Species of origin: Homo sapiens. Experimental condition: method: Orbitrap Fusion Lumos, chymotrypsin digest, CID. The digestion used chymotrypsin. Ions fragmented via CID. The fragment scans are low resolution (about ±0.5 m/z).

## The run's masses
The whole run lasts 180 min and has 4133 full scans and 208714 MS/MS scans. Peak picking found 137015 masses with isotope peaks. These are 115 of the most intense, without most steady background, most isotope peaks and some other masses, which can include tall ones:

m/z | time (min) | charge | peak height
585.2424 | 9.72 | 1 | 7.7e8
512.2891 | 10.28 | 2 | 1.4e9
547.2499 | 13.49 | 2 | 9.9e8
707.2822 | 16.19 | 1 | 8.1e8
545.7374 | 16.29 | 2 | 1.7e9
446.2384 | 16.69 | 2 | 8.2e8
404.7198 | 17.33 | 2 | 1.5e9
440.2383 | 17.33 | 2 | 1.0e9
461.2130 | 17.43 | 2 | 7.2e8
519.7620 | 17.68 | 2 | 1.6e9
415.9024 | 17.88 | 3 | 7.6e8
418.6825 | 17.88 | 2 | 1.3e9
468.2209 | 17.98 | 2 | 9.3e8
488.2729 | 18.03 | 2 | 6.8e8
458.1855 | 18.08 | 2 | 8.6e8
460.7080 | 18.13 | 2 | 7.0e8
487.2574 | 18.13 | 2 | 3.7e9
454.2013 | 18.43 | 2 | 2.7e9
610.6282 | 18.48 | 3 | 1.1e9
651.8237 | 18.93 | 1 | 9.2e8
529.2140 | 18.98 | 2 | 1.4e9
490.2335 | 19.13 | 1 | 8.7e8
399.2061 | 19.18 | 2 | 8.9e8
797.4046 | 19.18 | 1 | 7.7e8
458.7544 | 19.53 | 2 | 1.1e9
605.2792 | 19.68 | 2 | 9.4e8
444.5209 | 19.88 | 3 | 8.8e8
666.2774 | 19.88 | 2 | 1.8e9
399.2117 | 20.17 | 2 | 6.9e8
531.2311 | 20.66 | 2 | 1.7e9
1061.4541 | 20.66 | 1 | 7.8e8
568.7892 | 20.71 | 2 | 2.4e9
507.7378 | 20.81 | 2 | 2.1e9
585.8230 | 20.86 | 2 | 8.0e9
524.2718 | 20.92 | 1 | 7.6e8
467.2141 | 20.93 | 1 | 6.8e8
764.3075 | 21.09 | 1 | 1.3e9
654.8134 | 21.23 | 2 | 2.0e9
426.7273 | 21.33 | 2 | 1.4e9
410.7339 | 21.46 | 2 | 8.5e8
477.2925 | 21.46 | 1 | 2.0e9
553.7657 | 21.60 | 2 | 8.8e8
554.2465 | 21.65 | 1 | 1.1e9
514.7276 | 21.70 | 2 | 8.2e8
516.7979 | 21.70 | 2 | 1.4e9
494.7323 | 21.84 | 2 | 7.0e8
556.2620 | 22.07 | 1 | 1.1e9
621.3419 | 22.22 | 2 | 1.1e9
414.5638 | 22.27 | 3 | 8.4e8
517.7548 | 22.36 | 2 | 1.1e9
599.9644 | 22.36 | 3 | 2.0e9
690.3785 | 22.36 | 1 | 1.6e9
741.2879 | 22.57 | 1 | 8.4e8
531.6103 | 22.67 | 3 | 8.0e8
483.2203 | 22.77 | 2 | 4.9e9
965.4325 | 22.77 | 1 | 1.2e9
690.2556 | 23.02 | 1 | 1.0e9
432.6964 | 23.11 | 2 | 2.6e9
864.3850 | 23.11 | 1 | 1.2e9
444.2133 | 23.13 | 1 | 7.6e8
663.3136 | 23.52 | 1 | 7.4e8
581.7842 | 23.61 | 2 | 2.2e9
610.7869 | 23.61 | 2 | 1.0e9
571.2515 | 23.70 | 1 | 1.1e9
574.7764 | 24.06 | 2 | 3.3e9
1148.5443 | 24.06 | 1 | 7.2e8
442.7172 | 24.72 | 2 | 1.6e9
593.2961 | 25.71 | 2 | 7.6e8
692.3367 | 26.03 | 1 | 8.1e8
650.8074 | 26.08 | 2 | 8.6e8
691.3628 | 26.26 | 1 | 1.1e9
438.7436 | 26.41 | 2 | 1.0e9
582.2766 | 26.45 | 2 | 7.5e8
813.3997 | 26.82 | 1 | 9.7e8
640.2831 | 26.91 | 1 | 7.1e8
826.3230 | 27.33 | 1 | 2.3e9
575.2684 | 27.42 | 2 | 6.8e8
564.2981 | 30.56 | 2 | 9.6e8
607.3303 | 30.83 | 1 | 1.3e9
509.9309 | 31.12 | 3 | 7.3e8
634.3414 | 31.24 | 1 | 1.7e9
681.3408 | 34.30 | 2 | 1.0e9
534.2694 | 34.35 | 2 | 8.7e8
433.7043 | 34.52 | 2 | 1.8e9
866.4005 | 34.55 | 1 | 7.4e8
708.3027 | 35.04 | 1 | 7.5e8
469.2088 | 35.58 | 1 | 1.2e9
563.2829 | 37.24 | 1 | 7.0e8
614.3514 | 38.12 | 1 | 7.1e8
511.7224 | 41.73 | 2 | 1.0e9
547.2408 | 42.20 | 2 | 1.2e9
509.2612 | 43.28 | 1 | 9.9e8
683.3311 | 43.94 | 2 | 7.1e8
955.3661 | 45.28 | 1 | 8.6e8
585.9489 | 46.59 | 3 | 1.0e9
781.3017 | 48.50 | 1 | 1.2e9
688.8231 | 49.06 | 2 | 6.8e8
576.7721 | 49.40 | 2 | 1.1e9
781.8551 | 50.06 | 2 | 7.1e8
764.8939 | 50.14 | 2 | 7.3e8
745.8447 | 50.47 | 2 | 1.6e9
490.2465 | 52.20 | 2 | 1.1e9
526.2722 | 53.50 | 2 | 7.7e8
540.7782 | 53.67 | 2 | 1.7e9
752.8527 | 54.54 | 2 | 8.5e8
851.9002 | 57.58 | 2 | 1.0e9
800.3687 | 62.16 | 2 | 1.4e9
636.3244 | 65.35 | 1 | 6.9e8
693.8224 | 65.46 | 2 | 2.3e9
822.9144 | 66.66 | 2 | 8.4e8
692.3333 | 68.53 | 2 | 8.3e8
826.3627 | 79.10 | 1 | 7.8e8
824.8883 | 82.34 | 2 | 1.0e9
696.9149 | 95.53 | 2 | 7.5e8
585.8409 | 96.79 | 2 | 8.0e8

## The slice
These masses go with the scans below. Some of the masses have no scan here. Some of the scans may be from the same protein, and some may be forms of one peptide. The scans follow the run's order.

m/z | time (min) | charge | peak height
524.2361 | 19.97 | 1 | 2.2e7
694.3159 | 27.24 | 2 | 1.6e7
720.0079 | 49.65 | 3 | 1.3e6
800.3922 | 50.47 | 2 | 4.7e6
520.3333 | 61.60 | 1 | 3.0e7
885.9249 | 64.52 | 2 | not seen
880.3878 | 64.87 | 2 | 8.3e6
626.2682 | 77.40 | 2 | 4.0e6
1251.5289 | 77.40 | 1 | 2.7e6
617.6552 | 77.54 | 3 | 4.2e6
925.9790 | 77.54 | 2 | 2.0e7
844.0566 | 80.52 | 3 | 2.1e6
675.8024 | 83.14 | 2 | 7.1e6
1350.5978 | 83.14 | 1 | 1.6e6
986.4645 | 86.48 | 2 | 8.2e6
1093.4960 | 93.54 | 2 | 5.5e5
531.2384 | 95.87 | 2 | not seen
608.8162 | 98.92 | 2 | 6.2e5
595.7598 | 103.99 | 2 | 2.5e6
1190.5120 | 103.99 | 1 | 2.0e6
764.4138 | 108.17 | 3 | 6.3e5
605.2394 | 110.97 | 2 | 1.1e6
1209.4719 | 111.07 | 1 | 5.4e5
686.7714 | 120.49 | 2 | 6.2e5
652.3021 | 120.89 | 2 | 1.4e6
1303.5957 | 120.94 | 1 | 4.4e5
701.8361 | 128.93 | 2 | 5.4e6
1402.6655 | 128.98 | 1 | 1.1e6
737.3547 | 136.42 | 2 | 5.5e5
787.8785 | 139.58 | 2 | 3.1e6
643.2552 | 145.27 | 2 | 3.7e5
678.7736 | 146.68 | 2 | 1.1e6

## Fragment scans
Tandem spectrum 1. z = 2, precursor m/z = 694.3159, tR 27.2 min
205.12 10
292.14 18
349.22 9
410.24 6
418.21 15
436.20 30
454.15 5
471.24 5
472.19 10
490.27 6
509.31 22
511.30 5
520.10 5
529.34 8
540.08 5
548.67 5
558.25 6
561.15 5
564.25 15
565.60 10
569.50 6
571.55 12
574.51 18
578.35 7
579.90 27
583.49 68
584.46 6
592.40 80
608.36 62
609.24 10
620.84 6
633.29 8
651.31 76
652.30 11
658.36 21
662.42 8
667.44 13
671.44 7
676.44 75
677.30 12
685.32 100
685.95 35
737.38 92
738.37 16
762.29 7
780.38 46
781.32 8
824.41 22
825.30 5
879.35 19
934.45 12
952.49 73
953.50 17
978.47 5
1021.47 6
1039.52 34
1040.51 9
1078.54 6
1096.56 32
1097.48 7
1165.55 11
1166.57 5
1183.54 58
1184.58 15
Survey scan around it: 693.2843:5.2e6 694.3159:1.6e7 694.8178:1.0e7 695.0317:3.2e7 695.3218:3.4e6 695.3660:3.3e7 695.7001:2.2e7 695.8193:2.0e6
Proposed peptide: GNTHVVESQSGSW
Chance of being right: 0.99
Source protein: Vitelline membrane outer layer protein 1 homolog (VMO1, Q7Z5L0)
Explained peaks:
  205.12 y(1)
  292.14 y(2)
  349.22 y(3)
  410.24 b(4)
  418.21 y(4)-H2O
  436.20 y(4)
  509.31 b(5)
  558.25 y(10)++
  564.25 y(5)
  592.40 b(12)++
  608.36 b(6)
  609.24 b(6) isotope
  633.29 y(6)-H2O
  651.31 y(6)
  652.30 y(6) isotope
  685.32 precursor-H2O++
  737.38 b(7)
  738.37 b(7) isotope
  762.29 y(7)-H2O
  780.38 y(7)
  781.32 y(7) isotope
  824.41 b(8)
  825.30 b(8) isotope
  879.35 y(8)
  934.45 b(9)-H2O
  952.49 b(9)
  953.50 b(9) isotope
  978.47 y(9)
  1021.47 b(10)-H2O
  1039.52 b(10)
  1040.51 b(10) isotope
  1078.54 b(11)-H2O
  1096.56 b(11)
  1165.55 b(12)-H2O
  1183.54 b(12)
  1184.58 b(12) isotope

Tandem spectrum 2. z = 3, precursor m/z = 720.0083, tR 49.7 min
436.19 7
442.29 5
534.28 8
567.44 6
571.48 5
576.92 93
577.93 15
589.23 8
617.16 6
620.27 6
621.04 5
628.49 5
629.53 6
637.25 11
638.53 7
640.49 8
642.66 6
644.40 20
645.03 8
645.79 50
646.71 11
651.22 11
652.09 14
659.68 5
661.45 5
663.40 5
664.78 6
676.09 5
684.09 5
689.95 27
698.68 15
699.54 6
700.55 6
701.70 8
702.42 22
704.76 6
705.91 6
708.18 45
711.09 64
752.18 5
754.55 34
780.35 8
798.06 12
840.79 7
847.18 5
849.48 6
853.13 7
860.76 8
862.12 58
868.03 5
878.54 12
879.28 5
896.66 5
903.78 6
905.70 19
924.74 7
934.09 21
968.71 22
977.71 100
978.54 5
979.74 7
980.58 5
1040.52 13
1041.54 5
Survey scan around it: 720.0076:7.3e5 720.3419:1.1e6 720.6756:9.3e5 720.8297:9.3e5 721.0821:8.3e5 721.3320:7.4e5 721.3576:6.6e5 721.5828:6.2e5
Relative to scan 1, the neutral mass is about 770.39 Da heavier. The peaks in common include scan 1's y(4), y(6), y(7) and y(8). Moved by the same mass, divided by the ion's charge: scan 1's b(12)++ to 977.71 (b(19)++ here).
Proposed peptide: C(cam)ARGNVLGNTHVVESQSGSW
Chance of being right: 0.90
Source protein: Vitelline membrane outer layer protein 1 homolog (VMO1, Q7Z5L0)
Explained peaks:
  436.19 y(4)
  640.49 b(12)++
  651.22 y(6)
  652.09 b(19)+++
  689.95 b(13)++
  754.55 b(14)++
  780.35 y(7)
  798.06 b(15)++
  862.12 b(16)++
  879.28 y(8)
  905.70 b(17)++
  934.09 b(18)++
  968.71 b(19)-H2O++
  977.71 b(19)++

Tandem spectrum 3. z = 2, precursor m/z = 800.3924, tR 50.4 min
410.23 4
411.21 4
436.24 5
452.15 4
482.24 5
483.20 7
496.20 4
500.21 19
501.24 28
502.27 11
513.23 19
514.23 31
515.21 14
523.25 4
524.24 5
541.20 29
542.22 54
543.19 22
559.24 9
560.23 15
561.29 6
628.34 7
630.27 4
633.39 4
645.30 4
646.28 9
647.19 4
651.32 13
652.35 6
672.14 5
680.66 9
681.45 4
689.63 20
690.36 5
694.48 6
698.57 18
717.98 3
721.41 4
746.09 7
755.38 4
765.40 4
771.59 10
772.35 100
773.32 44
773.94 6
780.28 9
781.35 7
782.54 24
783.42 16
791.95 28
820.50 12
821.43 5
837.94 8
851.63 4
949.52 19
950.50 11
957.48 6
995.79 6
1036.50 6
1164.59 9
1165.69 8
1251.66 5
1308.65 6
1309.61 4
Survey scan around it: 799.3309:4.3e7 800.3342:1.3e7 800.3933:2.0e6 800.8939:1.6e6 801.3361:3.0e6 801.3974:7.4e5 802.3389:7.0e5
Against scan 1, this peptide measures about 212.15 Da heavier. Recurring here: that scan's y(4), y(6) and y(7). Shifted by that mass: scan 1's b(5) to 721.41 (b(7) here), b(6) to 820.50 (b(8) here), b(7) to 949.52 (b(9) here), b(8) to 1036.50 (b(10) here), b(9) to 1164.59 (b(11) here).
Proposed peptide: VLGNTHVVESQSGSW
Chance of being right: 0.99
Source protein: Vitelline membrane outer layer protein 1 homolog (VMO1, Q7Z5L0)
Explained peaks:
  436.24 y(4)
  651.32 y(6)
  652.35 y(6) isotope
  694.48 y(13)++
  698.57 b(14)++
  721.41 b(7)
  780.28 y(7)
  820.50 b(8)
  821.43 b(8) isotope
  949.52 b(9)
  950.50 b(9) isotope
  1036.50 b(10)
  1164.59 b(11)
  1165.69 b(11) isotope
  1251.66 b(12)
  1308.65 b(13)
  1309.61 b(13) isotope

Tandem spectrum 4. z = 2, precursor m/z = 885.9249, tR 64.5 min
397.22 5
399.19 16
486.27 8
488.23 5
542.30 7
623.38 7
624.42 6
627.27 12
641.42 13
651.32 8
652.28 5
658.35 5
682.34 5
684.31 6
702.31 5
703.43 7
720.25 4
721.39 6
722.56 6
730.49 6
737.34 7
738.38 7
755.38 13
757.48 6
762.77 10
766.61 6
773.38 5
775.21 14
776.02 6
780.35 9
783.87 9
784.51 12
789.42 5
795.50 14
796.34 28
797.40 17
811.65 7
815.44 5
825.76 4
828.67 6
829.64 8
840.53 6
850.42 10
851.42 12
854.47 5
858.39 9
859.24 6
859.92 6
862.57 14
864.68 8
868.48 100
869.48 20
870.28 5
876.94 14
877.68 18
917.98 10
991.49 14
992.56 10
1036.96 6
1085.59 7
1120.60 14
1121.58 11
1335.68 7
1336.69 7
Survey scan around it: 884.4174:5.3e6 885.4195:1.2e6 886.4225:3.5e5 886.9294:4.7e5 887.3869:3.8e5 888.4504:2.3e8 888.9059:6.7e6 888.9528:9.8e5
Compared with scan 3, the neutral mass is about 171.07 Da heavier. Recurring here: scan 3's y(6) and y(7). Moved by the same mass, divided by the ion's charge: scan 3's b(8) to 991.49 (b(10) here), b(9) to 1120.60 (b(11) here), b(11) to 1335.68 (b(13) here), b(14)++ to 783.87 (b(16)++ here).
Proposed peptide: GNVLGNTHVVESQSGSW
Chance of being right: 0.90
Source protein: Vitelline membrane outer layer protein 1 homolog (VMO1, Q7Z5L0)
Explained peaks:
  651.32 y(6)
  780.35 y(7)
  783.87 b(16)++
  876.94 precursor-H2O++
  991.49 b(10)
  992.56 b(10) isotope
  1120.60 b(11)
  1121.58 b(11) isotope
  1335.68 b(13)
  1336.69 b(13) isotope

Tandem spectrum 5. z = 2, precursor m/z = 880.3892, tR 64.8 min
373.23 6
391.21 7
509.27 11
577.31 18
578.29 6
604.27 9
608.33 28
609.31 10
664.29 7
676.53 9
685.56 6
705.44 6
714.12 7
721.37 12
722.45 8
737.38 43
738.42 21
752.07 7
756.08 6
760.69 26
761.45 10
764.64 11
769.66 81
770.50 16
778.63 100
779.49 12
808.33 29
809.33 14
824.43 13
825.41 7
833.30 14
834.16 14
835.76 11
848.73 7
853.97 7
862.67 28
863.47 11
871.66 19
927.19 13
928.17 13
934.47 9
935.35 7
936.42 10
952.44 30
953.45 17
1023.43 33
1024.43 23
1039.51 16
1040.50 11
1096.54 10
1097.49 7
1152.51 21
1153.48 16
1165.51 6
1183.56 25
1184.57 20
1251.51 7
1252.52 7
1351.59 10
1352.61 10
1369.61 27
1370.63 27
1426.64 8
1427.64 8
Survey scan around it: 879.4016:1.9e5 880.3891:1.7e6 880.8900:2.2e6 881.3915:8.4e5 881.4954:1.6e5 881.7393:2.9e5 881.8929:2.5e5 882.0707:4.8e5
Relative to scan 1, this peptide measures about 372.15 Da heavier. Shared peaks include that scan's b(5), b(6), b(7), b(8), b(9), b(10), b(11) and b(12). Moved by the same mass, divided by the ion's charge: that scan's b(12)++ to 778.63 (b(15)++ here), y(1) to 577.31 (y(4) here), y(2) to 664.29 (y(5) here), y(3) to 721.37 (y(6) here), y(4) to 808.33 (y(7) here).
Proposed peptide: GNTHVVESQSGSWGEW
Chance of being right: 0.99
Source protein: Vitelline membrane outer layer protein 1 homolog (VMO1, Q7Z5L0)
Explained peaks:
  373.23 y(3)-H2O
  391.21 y(3)
  509.27 b(5)
  577.31 y(4)
  578.29 y(4) isotope
  608.33 b(6)
  609.31 b(6) isotope
  664.29 y(5)
  685.56 b(13)++
  721.37 y(6)
  737.38 b(7)
  738.42 b(7) isotope
  778.63 b(15)++
  808.33 y(7)
  809.33 y(7) isotope
  824.43 b(8)
  825.41 b(8) isotope
  871.66 precursor-H2O++
  934.47 b(9)-H2O
  936.42 y(8)
  952.44 b(9)
  953.45 b(9) isotope
  1023.43 y(9)
  1024.43 y(9) isotope
  1039.51 b(10)
  1040.50 b(10) isotope
  1096.54 b(11)
  1097.49 b(11) isotope
  1152.51 y(10)
  1153.48 y(10) isotope
  1165.51 b(12)-H2O
  1183.56 b(12)
  1184.57 b(12) isotope
  1251.51 y(11)
  1351.59 b(13)-H2O
  1369.61 b(13)
  1370.63 b(13) isotope
  1426.64 b(14)
  1427.64 b(14) isotope

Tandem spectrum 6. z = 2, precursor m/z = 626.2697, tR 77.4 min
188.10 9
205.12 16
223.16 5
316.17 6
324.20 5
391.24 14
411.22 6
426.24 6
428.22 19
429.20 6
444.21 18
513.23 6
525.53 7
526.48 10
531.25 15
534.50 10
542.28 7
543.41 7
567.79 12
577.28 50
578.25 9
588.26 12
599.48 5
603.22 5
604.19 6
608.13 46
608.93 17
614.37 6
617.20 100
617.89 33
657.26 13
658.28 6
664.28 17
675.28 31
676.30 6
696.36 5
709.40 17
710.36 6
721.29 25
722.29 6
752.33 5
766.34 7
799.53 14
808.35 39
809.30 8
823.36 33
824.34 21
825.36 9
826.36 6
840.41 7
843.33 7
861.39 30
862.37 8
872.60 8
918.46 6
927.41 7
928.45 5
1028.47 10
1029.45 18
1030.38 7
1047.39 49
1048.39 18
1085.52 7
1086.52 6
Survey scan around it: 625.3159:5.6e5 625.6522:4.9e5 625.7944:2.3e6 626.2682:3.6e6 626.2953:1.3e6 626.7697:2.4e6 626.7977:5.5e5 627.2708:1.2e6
Against scan 5, this peptide measures about 508.24 Da lighter. Shared peaks include scan 5's y(3), y(4), y(5), y(6) and y(7). Moved by the same mass: scan 5's b(9) to 444.21 (b(4) here), b(10) to 531.25 (b(5) here), b(11) to 588.26 (b(6) here), b(12) to 675.28 (b(7) here), b(13) to 861.39 (b(8) here).
Proposed peptide: VESQSGSWGEW
Chance of being right: 0.99
Source protein: Vitelline membrane outer layer protein 1 homolog (VMO1, Q7Z5L0)
Explained peaks:
  188.10 y(1)-NH3
  205.12 y(1)
  391.24 y(3)
  426.24 b(4)-H2O
  444.21 b(4)
  513.23 b(5)-H2O
  531.25 b(5)
  577.28 y(4)
  578.25 y(4) isotope
  588.26 b(6)
  617.20 precursor-H2O++
  657.26 b(7)-H2O
  664.28 y(5)
  675.28 b(7)
  676.30 b(7) isotope
  721.29 y(6)
  722.29 y(6) isotope
  808.35 y(7)
  809.30 y(7) isotope
  843.33 b(8)-H2O
  861.39 b(8)
  862.37 b(8) isotope
  1029.45 b(10)-H2O
  1047.39 b(10)
  1048.39 b(10) isotope

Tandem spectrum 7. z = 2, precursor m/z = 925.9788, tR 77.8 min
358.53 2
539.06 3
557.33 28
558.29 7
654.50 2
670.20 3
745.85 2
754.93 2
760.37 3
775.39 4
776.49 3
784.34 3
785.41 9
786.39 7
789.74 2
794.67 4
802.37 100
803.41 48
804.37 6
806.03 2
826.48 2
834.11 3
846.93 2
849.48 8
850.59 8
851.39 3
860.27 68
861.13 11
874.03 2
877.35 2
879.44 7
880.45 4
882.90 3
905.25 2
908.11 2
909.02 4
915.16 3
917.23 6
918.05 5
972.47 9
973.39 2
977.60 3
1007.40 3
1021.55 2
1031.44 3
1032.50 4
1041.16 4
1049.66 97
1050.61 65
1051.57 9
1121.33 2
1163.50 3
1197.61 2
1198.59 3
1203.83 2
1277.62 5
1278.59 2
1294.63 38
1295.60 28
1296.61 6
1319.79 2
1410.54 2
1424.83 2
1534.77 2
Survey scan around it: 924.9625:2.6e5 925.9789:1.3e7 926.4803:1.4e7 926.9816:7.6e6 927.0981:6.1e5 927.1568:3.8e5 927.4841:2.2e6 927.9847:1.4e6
Proposed peptide: SLKVEPPQGIPGDDTALN
Chance of being right: 0.99
Source protein: Vitelline membrane outer layer protein 1 homolog (VMO1, Q7Z5L0)
Explained peaks:
  557.33 b(5)
  558.29 b(5) isotope
  654.50 b(6)
  784.34 y(8)-H2O
  785.41 y(8)-NH3
  802.37 y(8)
  803.41 y(8) isotope
  860.27 b(17)++
  879.44 b(8)
  880.45 b(8) isotope
  972.47 y(10)
  973.39 y(10) isotope
  1032.50 b(10)-NH3
  1049.66 b(10)
  1050.61 b(10) isotope
  1277.62 y(13)-NH3
  1278.59 y(13)-NH3 isotope
  1294.63 y(13)
  1295.60 y(13) isotope
  1534.77 b(15)

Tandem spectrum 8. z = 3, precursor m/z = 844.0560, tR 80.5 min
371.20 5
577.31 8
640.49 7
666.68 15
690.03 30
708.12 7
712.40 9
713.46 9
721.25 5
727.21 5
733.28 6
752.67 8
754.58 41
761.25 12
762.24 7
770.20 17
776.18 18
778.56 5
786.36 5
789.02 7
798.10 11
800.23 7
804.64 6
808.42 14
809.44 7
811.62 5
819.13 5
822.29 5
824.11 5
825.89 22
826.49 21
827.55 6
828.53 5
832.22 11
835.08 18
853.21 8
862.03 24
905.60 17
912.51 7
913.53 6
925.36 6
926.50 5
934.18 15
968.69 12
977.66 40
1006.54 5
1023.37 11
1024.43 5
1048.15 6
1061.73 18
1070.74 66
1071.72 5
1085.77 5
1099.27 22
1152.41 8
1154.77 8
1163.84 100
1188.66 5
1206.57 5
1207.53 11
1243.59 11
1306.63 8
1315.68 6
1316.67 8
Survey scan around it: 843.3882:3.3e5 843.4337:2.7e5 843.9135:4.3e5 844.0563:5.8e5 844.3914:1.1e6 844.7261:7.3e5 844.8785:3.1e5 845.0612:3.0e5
Compared with scan 2, this peptide measures about 372.14 Da heavier. Recurring here: that scan's b(13)++, b(14)++, b(15)++, b(16)++, b(17)++, b(18)++ and b(19)++. Moved by the same mass, divided by the ion's charge: that scan's b(19)+++ to 776.18 (b(22)+++ here), y(4) to 808.42 (y(7) here), y(6) to 1023.37 (y(9) here), y(7) to 1152.41 (y(10) here).
Proposed peptide: C(cam)ARGNVLGNTHVVESQSGSWGEW
Chance of being right: 0.99
Source protein: Vitelline membrane outer layer protein 1 homolog (VMO1, Q7Z5L0)
Explained peaks:
  371.20 b(3)-NH3
  577.31 y(4)
  690.03 b(13)++
  721.25 y(6)
  754.58 b(14)++
  776.18 b(22)+++
  798.10 b(15)++
  808.42 y(7)
  809.44 y(7) isotope
  862.03 b(16)++
  905.60 b(17)++
  934.18 b(18)++
  968.69 b(19)-H2O++
  977.66 b(19)++
  1023.37 y(9)
  1024.43 y(9) isotope
  1061.73 b(20)-H2O++
  1070.74 b(20)++
  1099.27 b(21)++
  1152.41 y(10)
  1154.77 b(22)-H2O++
  1163.84 b(22)++

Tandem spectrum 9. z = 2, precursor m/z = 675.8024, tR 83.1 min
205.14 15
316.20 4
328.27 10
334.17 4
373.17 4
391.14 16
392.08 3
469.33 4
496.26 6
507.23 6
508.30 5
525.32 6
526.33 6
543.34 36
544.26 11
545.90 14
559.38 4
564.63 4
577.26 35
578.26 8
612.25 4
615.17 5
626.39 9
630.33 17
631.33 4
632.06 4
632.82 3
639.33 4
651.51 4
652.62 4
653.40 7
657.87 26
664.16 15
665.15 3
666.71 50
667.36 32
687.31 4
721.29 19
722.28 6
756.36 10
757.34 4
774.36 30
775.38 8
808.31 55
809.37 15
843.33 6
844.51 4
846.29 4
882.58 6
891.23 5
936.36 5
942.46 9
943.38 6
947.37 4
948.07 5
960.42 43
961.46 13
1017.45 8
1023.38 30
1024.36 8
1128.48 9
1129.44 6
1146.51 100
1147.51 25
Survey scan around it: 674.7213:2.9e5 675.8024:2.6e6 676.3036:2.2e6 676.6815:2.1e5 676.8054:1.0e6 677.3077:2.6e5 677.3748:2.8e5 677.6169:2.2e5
Against scan 6, this peptide measures about 99.07 Da heavier. Recurring here: that scan's y(1), y(3), y(4), y(5), y(6) and y(7). Shifted by that mass: scan 6's b(4) to 543.34 (b(5) here), b(5) to 630.33 (b(6) here), b(6) to 687.31 (b(7) here), b(7) to 774.36 (b(8) here), b(8) to 960.42 (b(9) here).
Proposed peptide: VVESQSGSWGEW
Chance of being right: 0.99
Source protein: Vitelline membrane outer layer protein 1 homolog (VMO1, Q7Z5L0)
Explained peaks:
  205.14 y(1)
  316.20 y(2)-H2O
  328.27 b(3)
  334.17 y(2)
  373.17 y(3)-H2O
  391.14 y(3)
  392.08 y(3) isotope
  525.32 b(5)-H2O
  526.33 b(5)-NH3
  543.34 b(5)
  544.26 b(5) isotope
  577.26 y(4)
  578.26 y(4) isotope
  612.25 b(6)-H2O
  630.33 b(6)
  631.33 b(6) isotope
  664.16 y(5)
  665.15 y(5) isotope
  666.71 precursor-H2O++
  687.31 b(7)
  721.29 y(6)
  722.28 y(6) isotope
  756.36 b(8)-H2O
  774.36 b(8)
  775.38 b(8) isotope
  808.31 y(7)
  809.37 y(7) isotope
  936.36 y(8)
  942.46 b(9)-H2O
  960.42 b(9)
  961.46 b(9) isotope
  1017.45 b(10)
  1023.38 y(9)
  1024.36 y(9) isotope
  1128.48 b(11)-H2O
  1146.51 b(11)
  1147.51 b(11) isotope

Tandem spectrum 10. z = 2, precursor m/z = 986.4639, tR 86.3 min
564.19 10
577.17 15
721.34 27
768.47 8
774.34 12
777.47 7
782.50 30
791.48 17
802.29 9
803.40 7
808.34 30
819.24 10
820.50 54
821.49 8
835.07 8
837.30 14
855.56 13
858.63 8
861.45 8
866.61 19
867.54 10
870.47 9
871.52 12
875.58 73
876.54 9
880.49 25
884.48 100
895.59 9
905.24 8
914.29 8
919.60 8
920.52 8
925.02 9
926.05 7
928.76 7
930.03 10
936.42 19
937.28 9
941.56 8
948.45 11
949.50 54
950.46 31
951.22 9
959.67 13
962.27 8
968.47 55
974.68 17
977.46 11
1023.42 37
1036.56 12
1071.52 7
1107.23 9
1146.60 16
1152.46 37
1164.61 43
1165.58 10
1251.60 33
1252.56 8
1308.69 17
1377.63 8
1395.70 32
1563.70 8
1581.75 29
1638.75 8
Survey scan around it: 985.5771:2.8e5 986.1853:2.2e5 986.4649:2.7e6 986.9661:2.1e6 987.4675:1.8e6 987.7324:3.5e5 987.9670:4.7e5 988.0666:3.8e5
Compared with scan 5, this peptide measures about 212.15 Da heavier. Recurring here: that scan's y(4), y(7), y(8), y(9) and y(10). Moved by the same mass: that scan's b(6) to 820.50 (b(8) here), b(7) to 949.50 (b(9) here), b(8) to 1036.56 (b(10) here), b(9) to 1164.61 (b(11) here), b(11) to 1308.69 (b(13) here).
Proposed peptide: VLGNTHVVESQSGSWGEW
Chance of being right: 0.99
Source protein: Vitelline membrane outer layer protein 1 homolog (VMO1, Q7Z5L0)
Explained peaks:
  577.17 y(4)
  721.34 y(6) or b(7)
  791.48 b(15)++
  808.34 y(7)
  820.50 b(8)
  821.49 b(8) isotope
  871.52 y(16)-H2O++
  880.49 y(16)++
  884.48 b(17)++
  936.42 y(8)
  937.28 y(8) isotope
  949.50 b(9)
  950.46 b(9) isotope
  977.46 precursor-H2O++
  1023.42 y(9)
  1036.56 b(10)
  1146.60 b(11)-H2O
  1152.46 y(10)
  1164.61 b(11)
  1165.58 b(11) isotope
  1251.60 y(11) or b(12)
  1308.69 b(13)
  1377.63 b(14)-H2O
  1395.70 b(14)
  1563.70 b(15)-H2O
  1581.75 b(15)
  1638.75 b(16)

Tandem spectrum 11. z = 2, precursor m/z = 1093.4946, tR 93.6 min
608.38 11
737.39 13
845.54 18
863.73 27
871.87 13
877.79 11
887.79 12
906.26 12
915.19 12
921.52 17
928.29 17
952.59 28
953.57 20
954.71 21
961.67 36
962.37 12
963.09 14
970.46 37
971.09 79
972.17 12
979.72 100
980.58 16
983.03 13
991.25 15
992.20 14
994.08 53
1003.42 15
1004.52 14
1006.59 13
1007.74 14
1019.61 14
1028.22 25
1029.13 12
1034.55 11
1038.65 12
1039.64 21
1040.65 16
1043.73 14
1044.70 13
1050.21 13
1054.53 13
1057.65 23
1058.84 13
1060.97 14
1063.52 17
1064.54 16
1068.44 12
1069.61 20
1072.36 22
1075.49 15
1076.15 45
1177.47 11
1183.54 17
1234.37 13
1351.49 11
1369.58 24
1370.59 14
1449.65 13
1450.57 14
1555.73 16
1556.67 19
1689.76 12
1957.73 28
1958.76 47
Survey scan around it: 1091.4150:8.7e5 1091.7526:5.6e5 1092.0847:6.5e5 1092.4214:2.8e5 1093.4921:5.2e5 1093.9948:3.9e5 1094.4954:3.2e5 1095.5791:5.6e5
Against scan 5, the neutral mass is about 426.21 Da heavier. The peaks in common include scan 5's b(6), b(7), b(9), b(10), b(12) and b(13). Moved by the same mass: scan 5's y(4) to 1003.42 (y(8) here), y(7) to 1234.37 (y(11) here), y(9) to 1449.65 (y(13) here).
Proposed peptide: GNTHVVESQSGSWGEWSEPL
Chance of being right: 0.99
Source protein: Vitelline membrane outer layer protein 1 homolog (VMO1, Q7Z5L0)
Explained peaks:
  608.38 b(6)
  737.39 b(7)
  952.59 b(9)
  953.57 b(9) isotope
  970.46 b(18)-H2O++
  979.72 b(18)++
  1003.42 y(8)
  1039.64 b(10)
  1040.65 b(10) isotope
  1183.54 b(12)
  1234.37 y(11)
  1351.49 b(13)-H2O
  1369.58 b(13)
  1370.59 b(13) isotope
  1449.65 y(13)
  1450.57 y(13) isotope
  1555.73 b(15)
  1556.67 b(15) isotope
  1957.73 b(18)

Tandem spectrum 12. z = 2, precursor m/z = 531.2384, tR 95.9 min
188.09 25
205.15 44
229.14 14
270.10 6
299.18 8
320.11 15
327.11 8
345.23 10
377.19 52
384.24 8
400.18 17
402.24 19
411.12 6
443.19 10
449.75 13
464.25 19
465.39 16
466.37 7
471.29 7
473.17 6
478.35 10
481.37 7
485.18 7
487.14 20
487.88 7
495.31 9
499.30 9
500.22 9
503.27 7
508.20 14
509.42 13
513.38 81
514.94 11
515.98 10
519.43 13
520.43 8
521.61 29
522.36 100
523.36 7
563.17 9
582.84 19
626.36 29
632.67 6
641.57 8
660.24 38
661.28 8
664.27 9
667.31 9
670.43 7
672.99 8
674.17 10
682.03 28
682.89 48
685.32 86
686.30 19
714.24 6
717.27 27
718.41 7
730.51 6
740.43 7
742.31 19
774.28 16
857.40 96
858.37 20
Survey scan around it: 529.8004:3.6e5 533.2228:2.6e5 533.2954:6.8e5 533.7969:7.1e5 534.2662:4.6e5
Proposed peptide: VTSGGPWGDW
Chance of being right: 0.99
Source protein: Vitelline membrane outer layer protein 1 homolog (VMO1, Q7Z5L0)
Explained peaks:
  205.15 y(1)
  270.10 b(3)-H2O
  320.11 y(2)
  327.11 b(4)-H2O
  345.23 b(4)
  377.19 y(3)
  384.24 b(5)-H2O
  402.24 b(5)
  471.29 a(6)
  481.37 b(6)-H2O
  499.30 b(6)
  522.36 precursor-H2O++
  563.17 y(4)
  660.24 y(5)
  661.28 y(5) isotope
  667.31 b(7)-H2O
  685.32 b(7)
  686.30 b(7) isotope
  717.27 y(6)
  718.41 y(6) isotope
  742.31 b(8)
  774.28 y(7)
  857.40 b(9)
  858.37 b(9) isotope

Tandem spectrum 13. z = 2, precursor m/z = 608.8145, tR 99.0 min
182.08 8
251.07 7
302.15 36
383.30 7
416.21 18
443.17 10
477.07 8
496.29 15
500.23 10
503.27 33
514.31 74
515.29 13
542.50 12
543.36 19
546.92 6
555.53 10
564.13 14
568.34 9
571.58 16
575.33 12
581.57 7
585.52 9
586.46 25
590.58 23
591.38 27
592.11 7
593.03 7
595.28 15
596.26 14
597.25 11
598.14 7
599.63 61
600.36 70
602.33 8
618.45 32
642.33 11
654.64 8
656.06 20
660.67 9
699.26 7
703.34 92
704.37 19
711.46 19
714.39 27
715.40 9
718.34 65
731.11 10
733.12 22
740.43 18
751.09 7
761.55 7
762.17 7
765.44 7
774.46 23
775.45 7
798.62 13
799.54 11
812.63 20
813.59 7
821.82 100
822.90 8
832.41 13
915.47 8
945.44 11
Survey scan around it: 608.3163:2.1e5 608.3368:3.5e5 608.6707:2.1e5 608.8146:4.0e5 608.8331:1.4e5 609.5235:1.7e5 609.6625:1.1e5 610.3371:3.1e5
Proposed peptide: TAVIEVTSGGPW
Chance of being right: 0.99
Source protein: Vitelline membrane outer layer protein 1 homolog (VMO1, Q7Z5L0)
Explained peaks:
  302.15 y(2)
  416.21 y(4)
  496.29 b(5)-H2O
  503.27 y(5)
  514.31 b(5)
  515.29 b(5) isotope
  595.28 b(6)-H2O
  599.63 precursor-H2O++
  703.34 y(7)
  704.37 y(7) isotope
  714.39 b(7)
  715.40 b(7) isotope
  832.41 y(8)
  915.47 b(10)
  945.44 y(9)

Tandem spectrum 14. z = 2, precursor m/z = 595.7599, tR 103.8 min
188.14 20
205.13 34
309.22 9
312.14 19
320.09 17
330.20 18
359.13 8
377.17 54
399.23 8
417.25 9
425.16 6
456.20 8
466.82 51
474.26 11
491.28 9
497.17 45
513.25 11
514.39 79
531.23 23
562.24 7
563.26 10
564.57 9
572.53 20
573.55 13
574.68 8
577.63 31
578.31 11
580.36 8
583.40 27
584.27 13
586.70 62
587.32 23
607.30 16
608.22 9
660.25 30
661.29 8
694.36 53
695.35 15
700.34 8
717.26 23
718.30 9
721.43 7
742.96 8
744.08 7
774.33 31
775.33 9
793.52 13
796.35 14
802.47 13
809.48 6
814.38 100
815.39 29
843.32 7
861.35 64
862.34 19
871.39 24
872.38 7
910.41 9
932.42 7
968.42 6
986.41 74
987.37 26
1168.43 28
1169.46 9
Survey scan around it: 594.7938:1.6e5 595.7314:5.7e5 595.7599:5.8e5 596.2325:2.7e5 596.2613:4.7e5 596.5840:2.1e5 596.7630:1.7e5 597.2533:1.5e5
Compared with scan 12, the neutral mass is about 129.04 Da heavier. The peaks in common include that scan's y(1), y(2), y(3), y(4), y(5), y(6) and y(7). Shifted by that mass: that scan's b(4) to 474.26 (b(5) here), b(5) to 531.23 (b(6) here), b(7) to 814.38 (b(8) here), b(8) to 871.39 (b(9) here), b(9) to 986.41 (b(10) here).
Proposed peptide: EVTSGGPWGDW
Chance of being right: 0.99
Source protein: Vitelline membrane outer layer protein 1 homolog (VMO1, Q7Z5L0)
Explained peaks:
  205.13 y(1)
  312.14 b(3)-H2O
  320.09 y(2)
  330.20 b(3)
  359.13 y(3)-H2O
  377.17 y(3)
  399.23 b(4)-H2O
  417.25 b(4)
  456.20 b(5)-H2O
  474.26 b(5)
  513.25 b(6)-H2O
  531.23 b(6)
  563.26 y(4)
  586.70 precursor-H2O++
  660.25 y(5)
  661.29 y(5) isotope
  717.26 y(6)
  718.30 y(6) isotope
  774.33 y(7)
  775.33 y(7) isotope
  796.35 b(8)-H2O
  814.38 b(8)
  815.39 b(8) isotope
  843.32 y(8)-H2O
  861.35 y(8)
  862.34 y(8) isotope
  871.39 b(9)
  872.38 b(9) isotope
  968.42 b(10)-H2O
  986.41 b(10)
  987.37 b(10) isotope

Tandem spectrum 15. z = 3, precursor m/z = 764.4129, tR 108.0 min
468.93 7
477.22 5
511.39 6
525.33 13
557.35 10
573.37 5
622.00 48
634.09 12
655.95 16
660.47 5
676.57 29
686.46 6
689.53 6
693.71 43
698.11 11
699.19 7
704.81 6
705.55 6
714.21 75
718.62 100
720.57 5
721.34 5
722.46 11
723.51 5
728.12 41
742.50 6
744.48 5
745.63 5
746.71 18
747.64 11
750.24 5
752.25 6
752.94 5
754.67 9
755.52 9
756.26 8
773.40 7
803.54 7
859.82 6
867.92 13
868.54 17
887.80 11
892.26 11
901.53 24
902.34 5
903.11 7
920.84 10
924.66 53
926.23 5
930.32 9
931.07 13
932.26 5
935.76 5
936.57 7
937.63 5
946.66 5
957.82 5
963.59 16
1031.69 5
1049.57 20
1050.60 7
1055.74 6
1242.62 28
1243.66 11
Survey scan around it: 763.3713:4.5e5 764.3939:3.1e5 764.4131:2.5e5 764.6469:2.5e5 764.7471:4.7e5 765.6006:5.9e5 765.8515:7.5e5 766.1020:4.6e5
Compared with scan 7, the neutral mass is about 440.27 Da heavier. Shared peaks include scan 7's b(5) and b(10). Shifted by that mass: scan 7's y(8) to 1242.62 (y(12) here).
Proposed peptide: SLKVEPPQGIPGDDTALN(deam)GIRL
Chance of being right: 0.85
Source protein: Vitelline membrane outer layer protein 1 homolog (VMO1, Q7Z5L0)
Explained peaks:
  525.33 b(10)++
  557.35 b(5)
  622.00 y(12)++
  686.46 y(6)
  698.11 y(14)-H2O++ or y(20)+++
  803.54 b(16)++
  867.92 y(17)++
  936.57 b(9)
  937.63 b(9) isotope
  1049.57 b(10)
  1050.60 b(10) isotope
  1242.62 y(12)
  1243.66 y(12) isotope

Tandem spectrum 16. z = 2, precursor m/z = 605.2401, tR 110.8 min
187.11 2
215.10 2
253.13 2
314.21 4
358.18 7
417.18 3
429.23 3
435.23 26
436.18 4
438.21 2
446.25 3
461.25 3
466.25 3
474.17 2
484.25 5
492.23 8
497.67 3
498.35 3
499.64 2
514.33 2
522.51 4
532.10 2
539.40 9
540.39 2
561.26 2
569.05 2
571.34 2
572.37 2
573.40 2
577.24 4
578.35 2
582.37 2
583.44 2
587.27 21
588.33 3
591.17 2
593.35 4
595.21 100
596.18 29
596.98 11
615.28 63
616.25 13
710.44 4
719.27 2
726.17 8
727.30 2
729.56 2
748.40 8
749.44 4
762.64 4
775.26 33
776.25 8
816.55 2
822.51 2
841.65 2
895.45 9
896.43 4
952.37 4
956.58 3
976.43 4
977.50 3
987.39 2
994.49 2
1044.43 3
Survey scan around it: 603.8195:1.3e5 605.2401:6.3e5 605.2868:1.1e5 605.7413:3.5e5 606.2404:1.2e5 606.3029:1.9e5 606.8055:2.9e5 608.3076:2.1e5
Proposed peptide: AWPEMC(cam)PDGF
Chance of being right: 0.99
Source protein: Vitelline membrane outer layer protein 1 homolog (VMO1, Q7Z5L0)
Explained peaks:
  417.18 y(4)-H2O
  435.23 y(4)
  436.18 y(4) isotope
  466.25 b(4)-H2O
  484.25 b(4)
  577.24 y(5)-H2O
  578.35 y(5)-H2O isotope
  587.27 a(5)
  595.21 y(5)
  615.28 b(5)
  616.25 b(5) isotope
  726.17 y(6)
  727.30 y(6) isotope
  775.26 b(6)
  776.25 b(6) isotope
  952.37 y(8)
  987.39 b(8)
  1044.43 b(9)

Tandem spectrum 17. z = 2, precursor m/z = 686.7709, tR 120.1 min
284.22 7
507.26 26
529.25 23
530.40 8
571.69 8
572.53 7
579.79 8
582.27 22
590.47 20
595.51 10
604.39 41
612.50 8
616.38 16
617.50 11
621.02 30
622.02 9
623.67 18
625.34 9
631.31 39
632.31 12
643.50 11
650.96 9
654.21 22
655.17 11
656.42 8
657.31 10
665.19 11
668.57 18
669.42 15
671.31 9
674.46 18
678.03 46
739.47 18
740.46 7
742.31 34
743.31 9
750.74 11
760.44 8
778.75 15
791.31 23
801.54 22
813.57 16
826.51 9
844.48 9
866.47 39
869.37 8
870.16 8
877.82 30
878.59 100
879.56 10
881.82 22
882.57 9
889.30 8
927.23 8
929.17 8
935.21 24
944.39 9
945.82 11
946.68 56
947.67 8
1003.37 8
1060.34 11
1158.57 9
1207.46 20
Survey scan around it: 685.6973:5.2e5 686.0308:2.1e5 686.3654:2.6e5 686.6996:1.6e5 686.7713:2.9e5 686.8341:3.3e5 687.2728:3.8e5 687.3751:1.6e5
Proposed peptide: AWPEM(ox)C(cam)PDGFF
Chance of being right: 0.90
Source protein: Vitelline membrane outer layer protein 1 homolog (VMO1, Q7Z5L0)
Explained peaks:
  582.27 y(5)
  631.31 b(5)
  632.31 b(5) isotope
  678.03 precursor-H2O++
  742.31 y(6)
  743.31 y(6) isotope
  791.31 b(6)
  889.30 y(7)
  1003.37 b(8)
  1060.34 b(9)
  1207.46 b(10)

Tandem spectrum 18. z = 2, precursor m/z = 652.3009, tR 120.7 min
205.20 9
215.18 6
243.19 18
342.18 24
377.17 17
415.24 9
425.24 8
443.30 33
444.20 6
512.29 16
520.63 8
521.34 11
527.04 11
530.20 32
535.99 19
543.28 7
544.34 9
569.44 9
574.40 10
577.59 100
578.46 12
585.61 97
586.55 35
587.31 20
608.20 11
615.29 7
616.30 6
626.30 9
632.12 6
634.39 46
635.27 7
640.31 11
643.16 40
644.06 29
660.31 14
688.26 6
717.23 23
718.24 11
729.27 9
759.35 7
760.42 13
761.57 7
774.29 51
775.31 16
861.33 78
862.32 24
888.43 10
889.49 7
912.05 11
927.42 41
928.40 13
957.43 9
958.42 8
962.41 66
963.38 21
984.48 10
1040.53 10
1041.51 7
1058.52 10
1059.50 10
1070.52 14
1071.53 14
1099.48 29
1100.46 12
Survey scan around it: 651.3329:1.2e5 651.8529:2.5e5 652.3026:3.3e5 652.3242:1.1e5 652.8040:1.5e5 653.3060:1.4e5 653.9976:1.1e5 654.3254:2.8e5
Relative to scan 14, the neutral mass is about 113.08 Da heavier. The peaks in common include scan 14's y(1), y(3), y(5), y(6), y(7) and y(8). Moved by the same mass: scan 14's b(3) to 443.30 (b(4) here), b(4) to 530.20 (b(5) here), b(8) to 927.42 (b(9) here), b(9) to 984.48 (b(10) here), b(10) to 1099.48 (b(11) here).
Proposed peptide: IEVTSGGPWGDW
Chance of being right: 0.99
Source protein: Vitelline membrane outer layer protein 1 homolog (VMO1, Q7Z5L0)
Explained peaks:
  205.20 y(1)
  215.18 a(2)
  243.19 b(2)
  342.18 b(3)
  377.17 y(3)
  415.24 a(4)
  425.24 b(4)-H2O
  443.30 b(4)
  444.20 b(4) isotope
  512.29 b(5)-H2O
  530.20 b(5)
  626.30 b(7)-H2O
  643.16 precursor-H2O++
  660.31 y(5)
  717.23 y(6)
  718.24 y(6) isotope
  774.29 y(7)
  775.31 y(7) isotope
  861.33 y(8)
  862.32 y(8) isotope
  927.42 b(9)
  928.40 b(9) isotope
  962.41 y(9)
  963.38 y(9) isotope
  984.48 b(10)
  1099.48 b(11)
  1100.46 b(11) isotope

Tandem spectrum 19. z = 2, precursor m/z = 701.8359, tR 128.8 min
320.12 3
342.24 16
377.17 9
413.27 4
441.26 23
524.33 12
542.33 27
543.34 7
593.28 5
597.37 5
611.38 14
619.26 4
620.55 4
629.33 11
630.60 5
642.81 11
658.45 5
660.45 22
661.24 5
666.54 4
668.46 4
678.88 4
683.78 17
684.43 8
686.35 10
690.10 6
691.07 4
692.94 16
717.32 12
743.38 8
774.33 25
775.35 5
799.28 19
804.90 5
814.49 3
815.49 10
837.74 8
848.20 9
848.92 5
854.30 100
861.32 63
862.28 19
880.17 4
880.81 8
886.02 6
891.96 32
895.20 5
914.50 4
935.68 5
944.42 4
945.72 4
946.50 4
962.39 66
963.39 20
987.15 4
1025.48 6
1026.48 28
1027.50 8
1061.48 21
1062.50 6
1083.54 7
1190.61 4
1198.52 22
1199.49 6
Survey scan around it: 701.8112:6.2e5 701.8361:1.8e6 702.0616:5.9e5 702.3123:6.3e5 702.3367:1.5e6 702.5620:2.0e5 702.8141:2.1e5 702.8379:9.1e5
Compared with scan 18, the neutral mass is about 99.07 Da heavier. The peaks in common include that scan's y(3), y(5), y(6), y(7), y(8) and y(9). Moved by the same mass: scan 18's b(2) to 342.24 (b(3) here), b(3) to 441.26 (b(4) here), b(4) to 542.33 (b(5) here), b(5) to 629.33 (b(6) here), b(9) to 1026.48 (b(10) here).
Proposed peptide: VIEVTSGGPWGDW
Chance of being right: 0.99
Source protein: Vitelline membrane outer layer protein 1 homolog (VMO1, Q7Z5L0)
Explained peaks:
  320.12 y(2)
  342.24 b(3)
  377.17 y(3)
  413.27 a(4)
  441.26 b(4)
  524.33 b(5)-H2O
  542.33 b(5)
  543.34 b(5) isotope
  611.38 b(6)-H2O
  629.33 b(6)
  658.45 a(7)
  660.45 y(5)
  668.46 b(7)-H2O
  686.35 b(7)
  692.94 precursor-H2O++
  717.32 y(6)
  743.38 b(8)
  774.33 y(7)
  775.35 y(7) isotope
  861.32 y(8)
  862.28 y(8) isotope
  944.42 y(9)-H2O
  962.39 y(9)
  963.39 y(9) isotope
  1026.48 b(10)
  1027.50 b(10) isotope
  1061.48 y(10)
  1062.50 y(10) isotope
  1083.54 b(11)
  1190.61 y(11)
  1198.52 b(12)
  1199.49 b(12) isotope

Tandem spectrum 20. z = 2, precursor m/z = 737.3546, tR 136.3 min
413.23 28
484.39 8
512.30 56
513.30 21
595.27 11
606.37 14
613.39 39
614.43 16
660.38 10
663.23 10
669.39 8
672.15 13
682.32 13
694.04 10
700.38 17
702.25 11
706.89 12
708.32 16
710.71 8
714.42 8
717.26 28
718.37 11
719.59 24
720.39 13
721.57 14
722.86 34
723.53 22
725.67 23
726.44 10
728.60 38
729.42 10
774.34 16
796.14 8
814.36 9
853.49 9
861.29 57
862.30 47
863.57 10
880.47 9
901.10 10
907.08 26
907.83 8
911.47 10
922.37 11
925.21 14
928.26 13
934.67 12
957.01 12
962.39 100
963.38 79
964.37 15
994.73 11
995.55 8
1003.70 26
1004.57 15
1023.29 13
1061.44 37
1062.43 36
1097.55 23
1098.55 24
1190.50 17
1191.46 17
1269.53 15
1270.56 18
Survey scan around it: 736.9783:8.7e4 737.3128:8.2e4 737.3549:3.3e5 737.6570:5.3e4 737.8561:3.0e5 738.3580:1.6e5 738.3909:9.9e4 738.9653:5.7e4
Compared with scan 19, this peptide measures about 71.04 Da heavier. Recurring here: that scan's y(5), y(6), y(7), y(8), y(9), y(10) and y(11). Shifted by that mass: that scan's b(3) to 413.23 (b(4) here), b(4) to 512.30 (b(5) here), b(5) to 613.39 (b(6) here), b(6) to 700.38 (b(7) here), b(8) to 814.36 (b(9) here).
Proposed peptide: AVIEVTSGGPWGDW
Chance of being right: 0.99
Source protein: Vitelline membrane outer layer protein 1 homolog (VMO1, Q7Z5L0)
Explained peaks:
  413.23 b(4)
  484.39 a(5)
  512.30 b(5)
  513.30 b(5) isotope
  595.27 b(6)-H2O
  613.39 b(6)
  614.43 b(6) isotope
  660.38 y(5)
  682.32 b(7)-H2O
  700.38 b(7)
  717.26 y(6)
  718.37 y(6) isotope
  728.60 precursor-H2O++
  774.34 y(7)
  814.36 b(9)
  861.29 y(8)
  911.47 b(10)
  962.39 y(9)
  963.38 y(9) isotope
  1061.44 y(10)
  1097.55 b(11)
  1190.50 y(11)
  1269.53 b(13)

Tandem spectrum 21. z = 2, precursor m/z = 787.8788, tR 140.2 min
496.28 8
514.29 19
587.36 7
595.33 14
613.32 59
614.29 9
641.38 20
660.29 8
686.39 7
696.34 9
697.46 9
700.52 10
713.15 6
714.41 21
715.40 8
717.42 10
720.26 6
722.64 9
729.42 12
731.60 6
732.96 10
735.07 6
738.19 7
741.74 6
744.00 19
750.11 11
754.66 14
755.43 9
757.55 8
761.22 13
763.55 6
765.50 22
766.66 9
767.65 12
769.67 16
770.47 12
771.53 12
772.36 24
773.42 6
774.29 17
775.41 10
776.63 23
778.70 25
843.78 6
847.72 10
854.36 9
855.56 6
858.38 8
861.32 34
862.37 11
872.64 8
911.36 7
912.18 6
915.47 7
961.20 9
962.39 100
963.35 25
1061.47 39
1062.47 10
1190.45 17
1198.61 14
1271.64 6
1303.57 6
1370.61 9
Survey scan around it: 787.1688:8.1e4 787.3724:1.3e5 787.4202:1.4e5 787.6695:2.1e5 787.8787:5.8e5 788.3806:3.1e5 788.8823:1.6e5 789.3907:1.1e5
Relative to scan 20, the neutral mass is about 101.05 Da heavier. Recurring here: that scan's y(5), y(6), y(7), y(8), y(9), y(10) and y(11). Moved by the same mass: scan 20's b(4) to 514.29 (b(5) here), b(5) to 613.32 (b(6) here), b(6) to 714.41 (b(7) here), b(9) to 915.47 (b(10) here), b(11) to 1198.61 (b(12) here).
Proposed peptide: TAVIEVTSGGPWGDW
Chance of being right: 0.99
Source protein: Vitelline membrane outer layer protein 1 homolog (VMO1, Q7Z5L0)
Explained peaks:
  496.28 b(5)-H2O
  514.29 b(5)
  595.33 b(6)-H2O
  613.32 b(6)
  614.29 b(6) isotope
  660.29 y(5)
  686.39 a(7)
  696.34 b(7)-H2O
  714.41 b(7)
  715.40 b(7) isotope
  717.42 y(6)
  774.29 y(7)
  775.41 y(7) isotope
  858.38 b(9)
  861.32 y(8)
  862.37 y(8) isotope
  915.47 b(10)
  962.39 y(9)
  963.35 y(9) isotope
  1061.47 y(10)
  1062.47 y(10) isotope
  1190.45 y(11)
  1198.61 b(12)
  1303.57 y(12)
  1370.61 b(14)

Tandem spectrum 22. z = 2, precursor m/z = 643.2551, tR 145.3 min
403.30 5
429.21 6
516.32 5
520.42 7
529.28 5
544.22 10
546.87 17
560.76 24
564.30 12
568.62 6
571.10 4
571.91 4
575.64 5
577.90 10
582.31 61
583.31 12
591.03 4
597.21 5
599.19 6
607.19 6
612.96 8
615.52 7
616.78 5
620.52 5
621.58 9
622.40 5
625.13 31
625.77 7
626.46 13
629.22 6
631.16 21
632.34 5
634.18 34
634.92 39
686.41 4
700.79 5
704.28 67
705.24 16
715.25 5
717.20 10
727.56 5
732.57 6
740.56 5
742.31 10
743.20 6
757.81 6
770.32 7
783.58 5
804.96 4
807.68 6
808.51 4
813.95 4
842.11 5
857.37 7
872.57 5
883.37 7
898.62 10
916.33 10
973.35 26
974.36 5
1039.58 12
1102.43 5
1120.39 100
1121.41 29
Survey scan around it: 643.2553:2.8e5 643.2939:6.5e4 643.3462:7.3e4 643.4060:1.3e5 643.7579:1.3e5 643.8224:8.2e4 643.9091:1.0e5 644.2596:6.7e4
Compared with scan 17, the neutral mass is about 87.03 Da lighter. Recurring here: that scan's y(5) and y(6). Moved by the same mass: scan 17's b(5) to 544.22 (b(4) here), b(6) to 704.28 (b(5) here), b(8) to 916.33 (b(7) here), b(9) to 973.35 (b(8) here), b(10) to 1120.39 (b(9) here).
Proposed peptide: WPEMC(cam)PDGFF
Chance of being right: 0.99
Source protein: Vitelline membrane outer layer protein 1 homolog (VMO1, Q7Z5L0)
Explained peaks:
  516.32 a(4)
  544.22 b(4)
  564.30 y(5)-H2O
  582.31 y(5)
  583.31 y(5) isotope
  634.18 precursor-H2O++
  704.28 b(5)
  705.24 b(5) isotope
  742.31 y(6)
  743.20 y(6) isotope
  916.33 b(7)
  973.35 b(8)
  974.36 b(8) isotope
  1102.43 b(9)-H2O
  1120.39 b(9)
  1121.41 b(9) isotope

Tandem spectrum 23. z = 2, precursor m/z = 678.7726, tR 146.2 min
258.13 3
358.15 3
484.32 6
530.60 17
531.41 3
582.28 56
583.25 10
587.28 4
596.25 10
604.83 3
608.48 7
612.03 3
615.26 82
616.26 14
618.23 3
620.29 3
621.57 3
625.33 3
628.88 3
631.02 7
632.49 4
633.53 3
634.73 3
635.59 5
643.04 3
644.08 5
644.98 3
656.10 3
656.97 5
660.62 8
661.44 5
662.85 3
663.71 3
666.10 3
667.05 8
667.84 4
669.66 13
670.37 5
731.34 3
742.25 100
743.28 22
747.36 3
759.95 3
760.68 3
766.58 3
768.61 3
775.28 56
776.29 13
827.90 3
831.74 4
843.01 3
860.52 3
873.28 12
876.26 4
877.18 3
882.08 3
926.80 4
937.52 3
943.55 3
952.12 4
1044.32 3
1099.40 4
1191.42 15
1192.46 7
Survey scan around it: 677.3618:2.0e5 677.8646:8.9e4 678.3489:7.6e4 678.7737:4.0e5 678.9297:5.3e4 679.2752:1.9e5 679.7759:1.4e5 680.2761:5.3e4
Against scan 17, this peptide measures about 16.00 Da lighter. Recurring here: that scan's y(5) and y(6). Moved by the same mass: scan 17's b(5) to 615.26, b(6) to 775.28, b(9) to 1044.32, b(10) to 1191.42, y(7) to 873.28.
Proposed peptide: AWPEMC(cam)PDGFF
Chance of being right: 0.99
Source protein: Vitelline membrane outer layer protein 1 homolog (VMO1, Q7Z5L0)
Explained peaks:
  258.13 b(2)
  484.32 b(4)
  582.28 y(5)
  583.25 y(5) isotope
  587.28 a(5)
  615.26 b(5)
  616.26 b(5) isotope
  669.66 precursor-H2O++
  742.25 y(6)
  743.28 y(6) isotope
  775.28 b(6)
  776.29 b(6) isotope
  873.28 y(7)
  1044.32 b(9)
  1099.40 y(9)
  1191.42 b(10)
  1192.46 b(10) isotope

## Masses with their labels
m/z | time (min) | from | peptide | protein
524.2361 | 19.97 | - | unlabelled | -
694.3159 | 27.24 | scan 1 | GNTHVVESQSGSW | VMO1
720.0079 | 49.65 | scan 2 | C(cam)ARGNVLGNTHVVESQSGSW | VMO1
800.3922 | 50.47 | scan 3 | VLGNTHVVESQSGSW | VMO1
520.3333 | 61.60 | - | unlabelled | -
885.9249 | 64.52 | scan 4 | GNVLGNTHVVESQSGSW | VMO1
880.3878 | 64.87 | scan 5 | GNTHVVESQSGSWGEW | VMO1
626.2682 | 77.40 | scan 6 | VESQSGSWGEW | VMO1
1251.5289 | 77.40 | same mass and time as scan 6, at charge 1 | VESQSGSWGEW | VMO1
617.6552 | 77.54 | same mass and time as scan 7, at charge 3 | SLKVEPPQGIPGDDTALN | VMO1
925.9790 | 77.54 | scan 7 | SLKVEPPQGIPGDDTALN | VMO1
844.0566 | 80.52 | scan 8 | C(cam)ARGNVLGNTHVVESQSGSWGEW | VMO1
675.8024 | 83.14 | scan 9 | VVESQSGSWGEW | VMO1
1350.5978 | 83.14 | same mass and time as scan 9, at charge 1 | VVESQSGSWGEW | VMO1
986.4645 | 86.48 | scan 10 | VLGNTHVVESQSGSWGEW | VMO1
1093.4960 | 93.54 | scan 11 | GNTHVVESQSGSWGEWSEPL | VMO1
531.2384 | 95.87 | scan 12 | VTSGGPWGDW | VMO1
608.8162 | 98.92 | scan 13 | TAVIEVTSGGPW | VMO1
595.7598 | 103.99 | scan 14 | EVTSGGPWGDW | VMO1
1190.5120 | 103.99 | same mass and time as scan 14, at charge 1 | EVTSGGPWGDW | VMO1
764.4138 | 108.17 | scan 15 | SLKVEPPQGIPGDDTALN(deam)GIRL | VMO1
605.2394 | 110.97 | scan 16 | AWPEMC(cam)PDGF | VMO1
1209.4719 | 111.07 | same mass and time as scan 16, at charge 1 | AWPEMC(cam)PDGF | VMO1
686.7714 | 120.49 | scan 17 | AWPEM(ox)C(cam)PDGFF | VMO1
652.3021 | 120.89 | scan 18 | IEVTSGGPWGDW | VMO1
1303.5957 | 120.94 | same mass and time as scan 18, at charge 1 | IEVTSGGPWGDW | VMO1
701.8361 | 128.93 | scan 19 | VIEVTSGGPWGDW | VMO1
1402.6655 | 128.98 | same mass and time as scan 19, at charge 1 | VIEVTSGGPWGDW | VMO1
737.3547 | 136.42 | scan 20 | AVIEVTSGGPWGDW | VMO1
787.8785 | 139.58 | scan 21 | TAVIEVTSGGPWGDW | VMO1
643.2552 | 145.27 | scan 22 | WPEMC(cam)PDGFF | VMO1
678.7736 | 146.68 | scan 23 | AWPEMC(cam)PDGFF | VMO1

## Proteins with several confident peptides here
- Scans 1, 2, 3, 4, 5, 6, 7, 8, 9, 10, 11, 12, 13, 14, 15, 16, 17, 18, 19, 20, 21, 22 and 23: 22 peptides of Vitelline membrane outer layer protein 1 homolog (VMO1, Q7Z5L0). These scans cover residues 33-58, 63-84 and 86-112 of its 202 residues.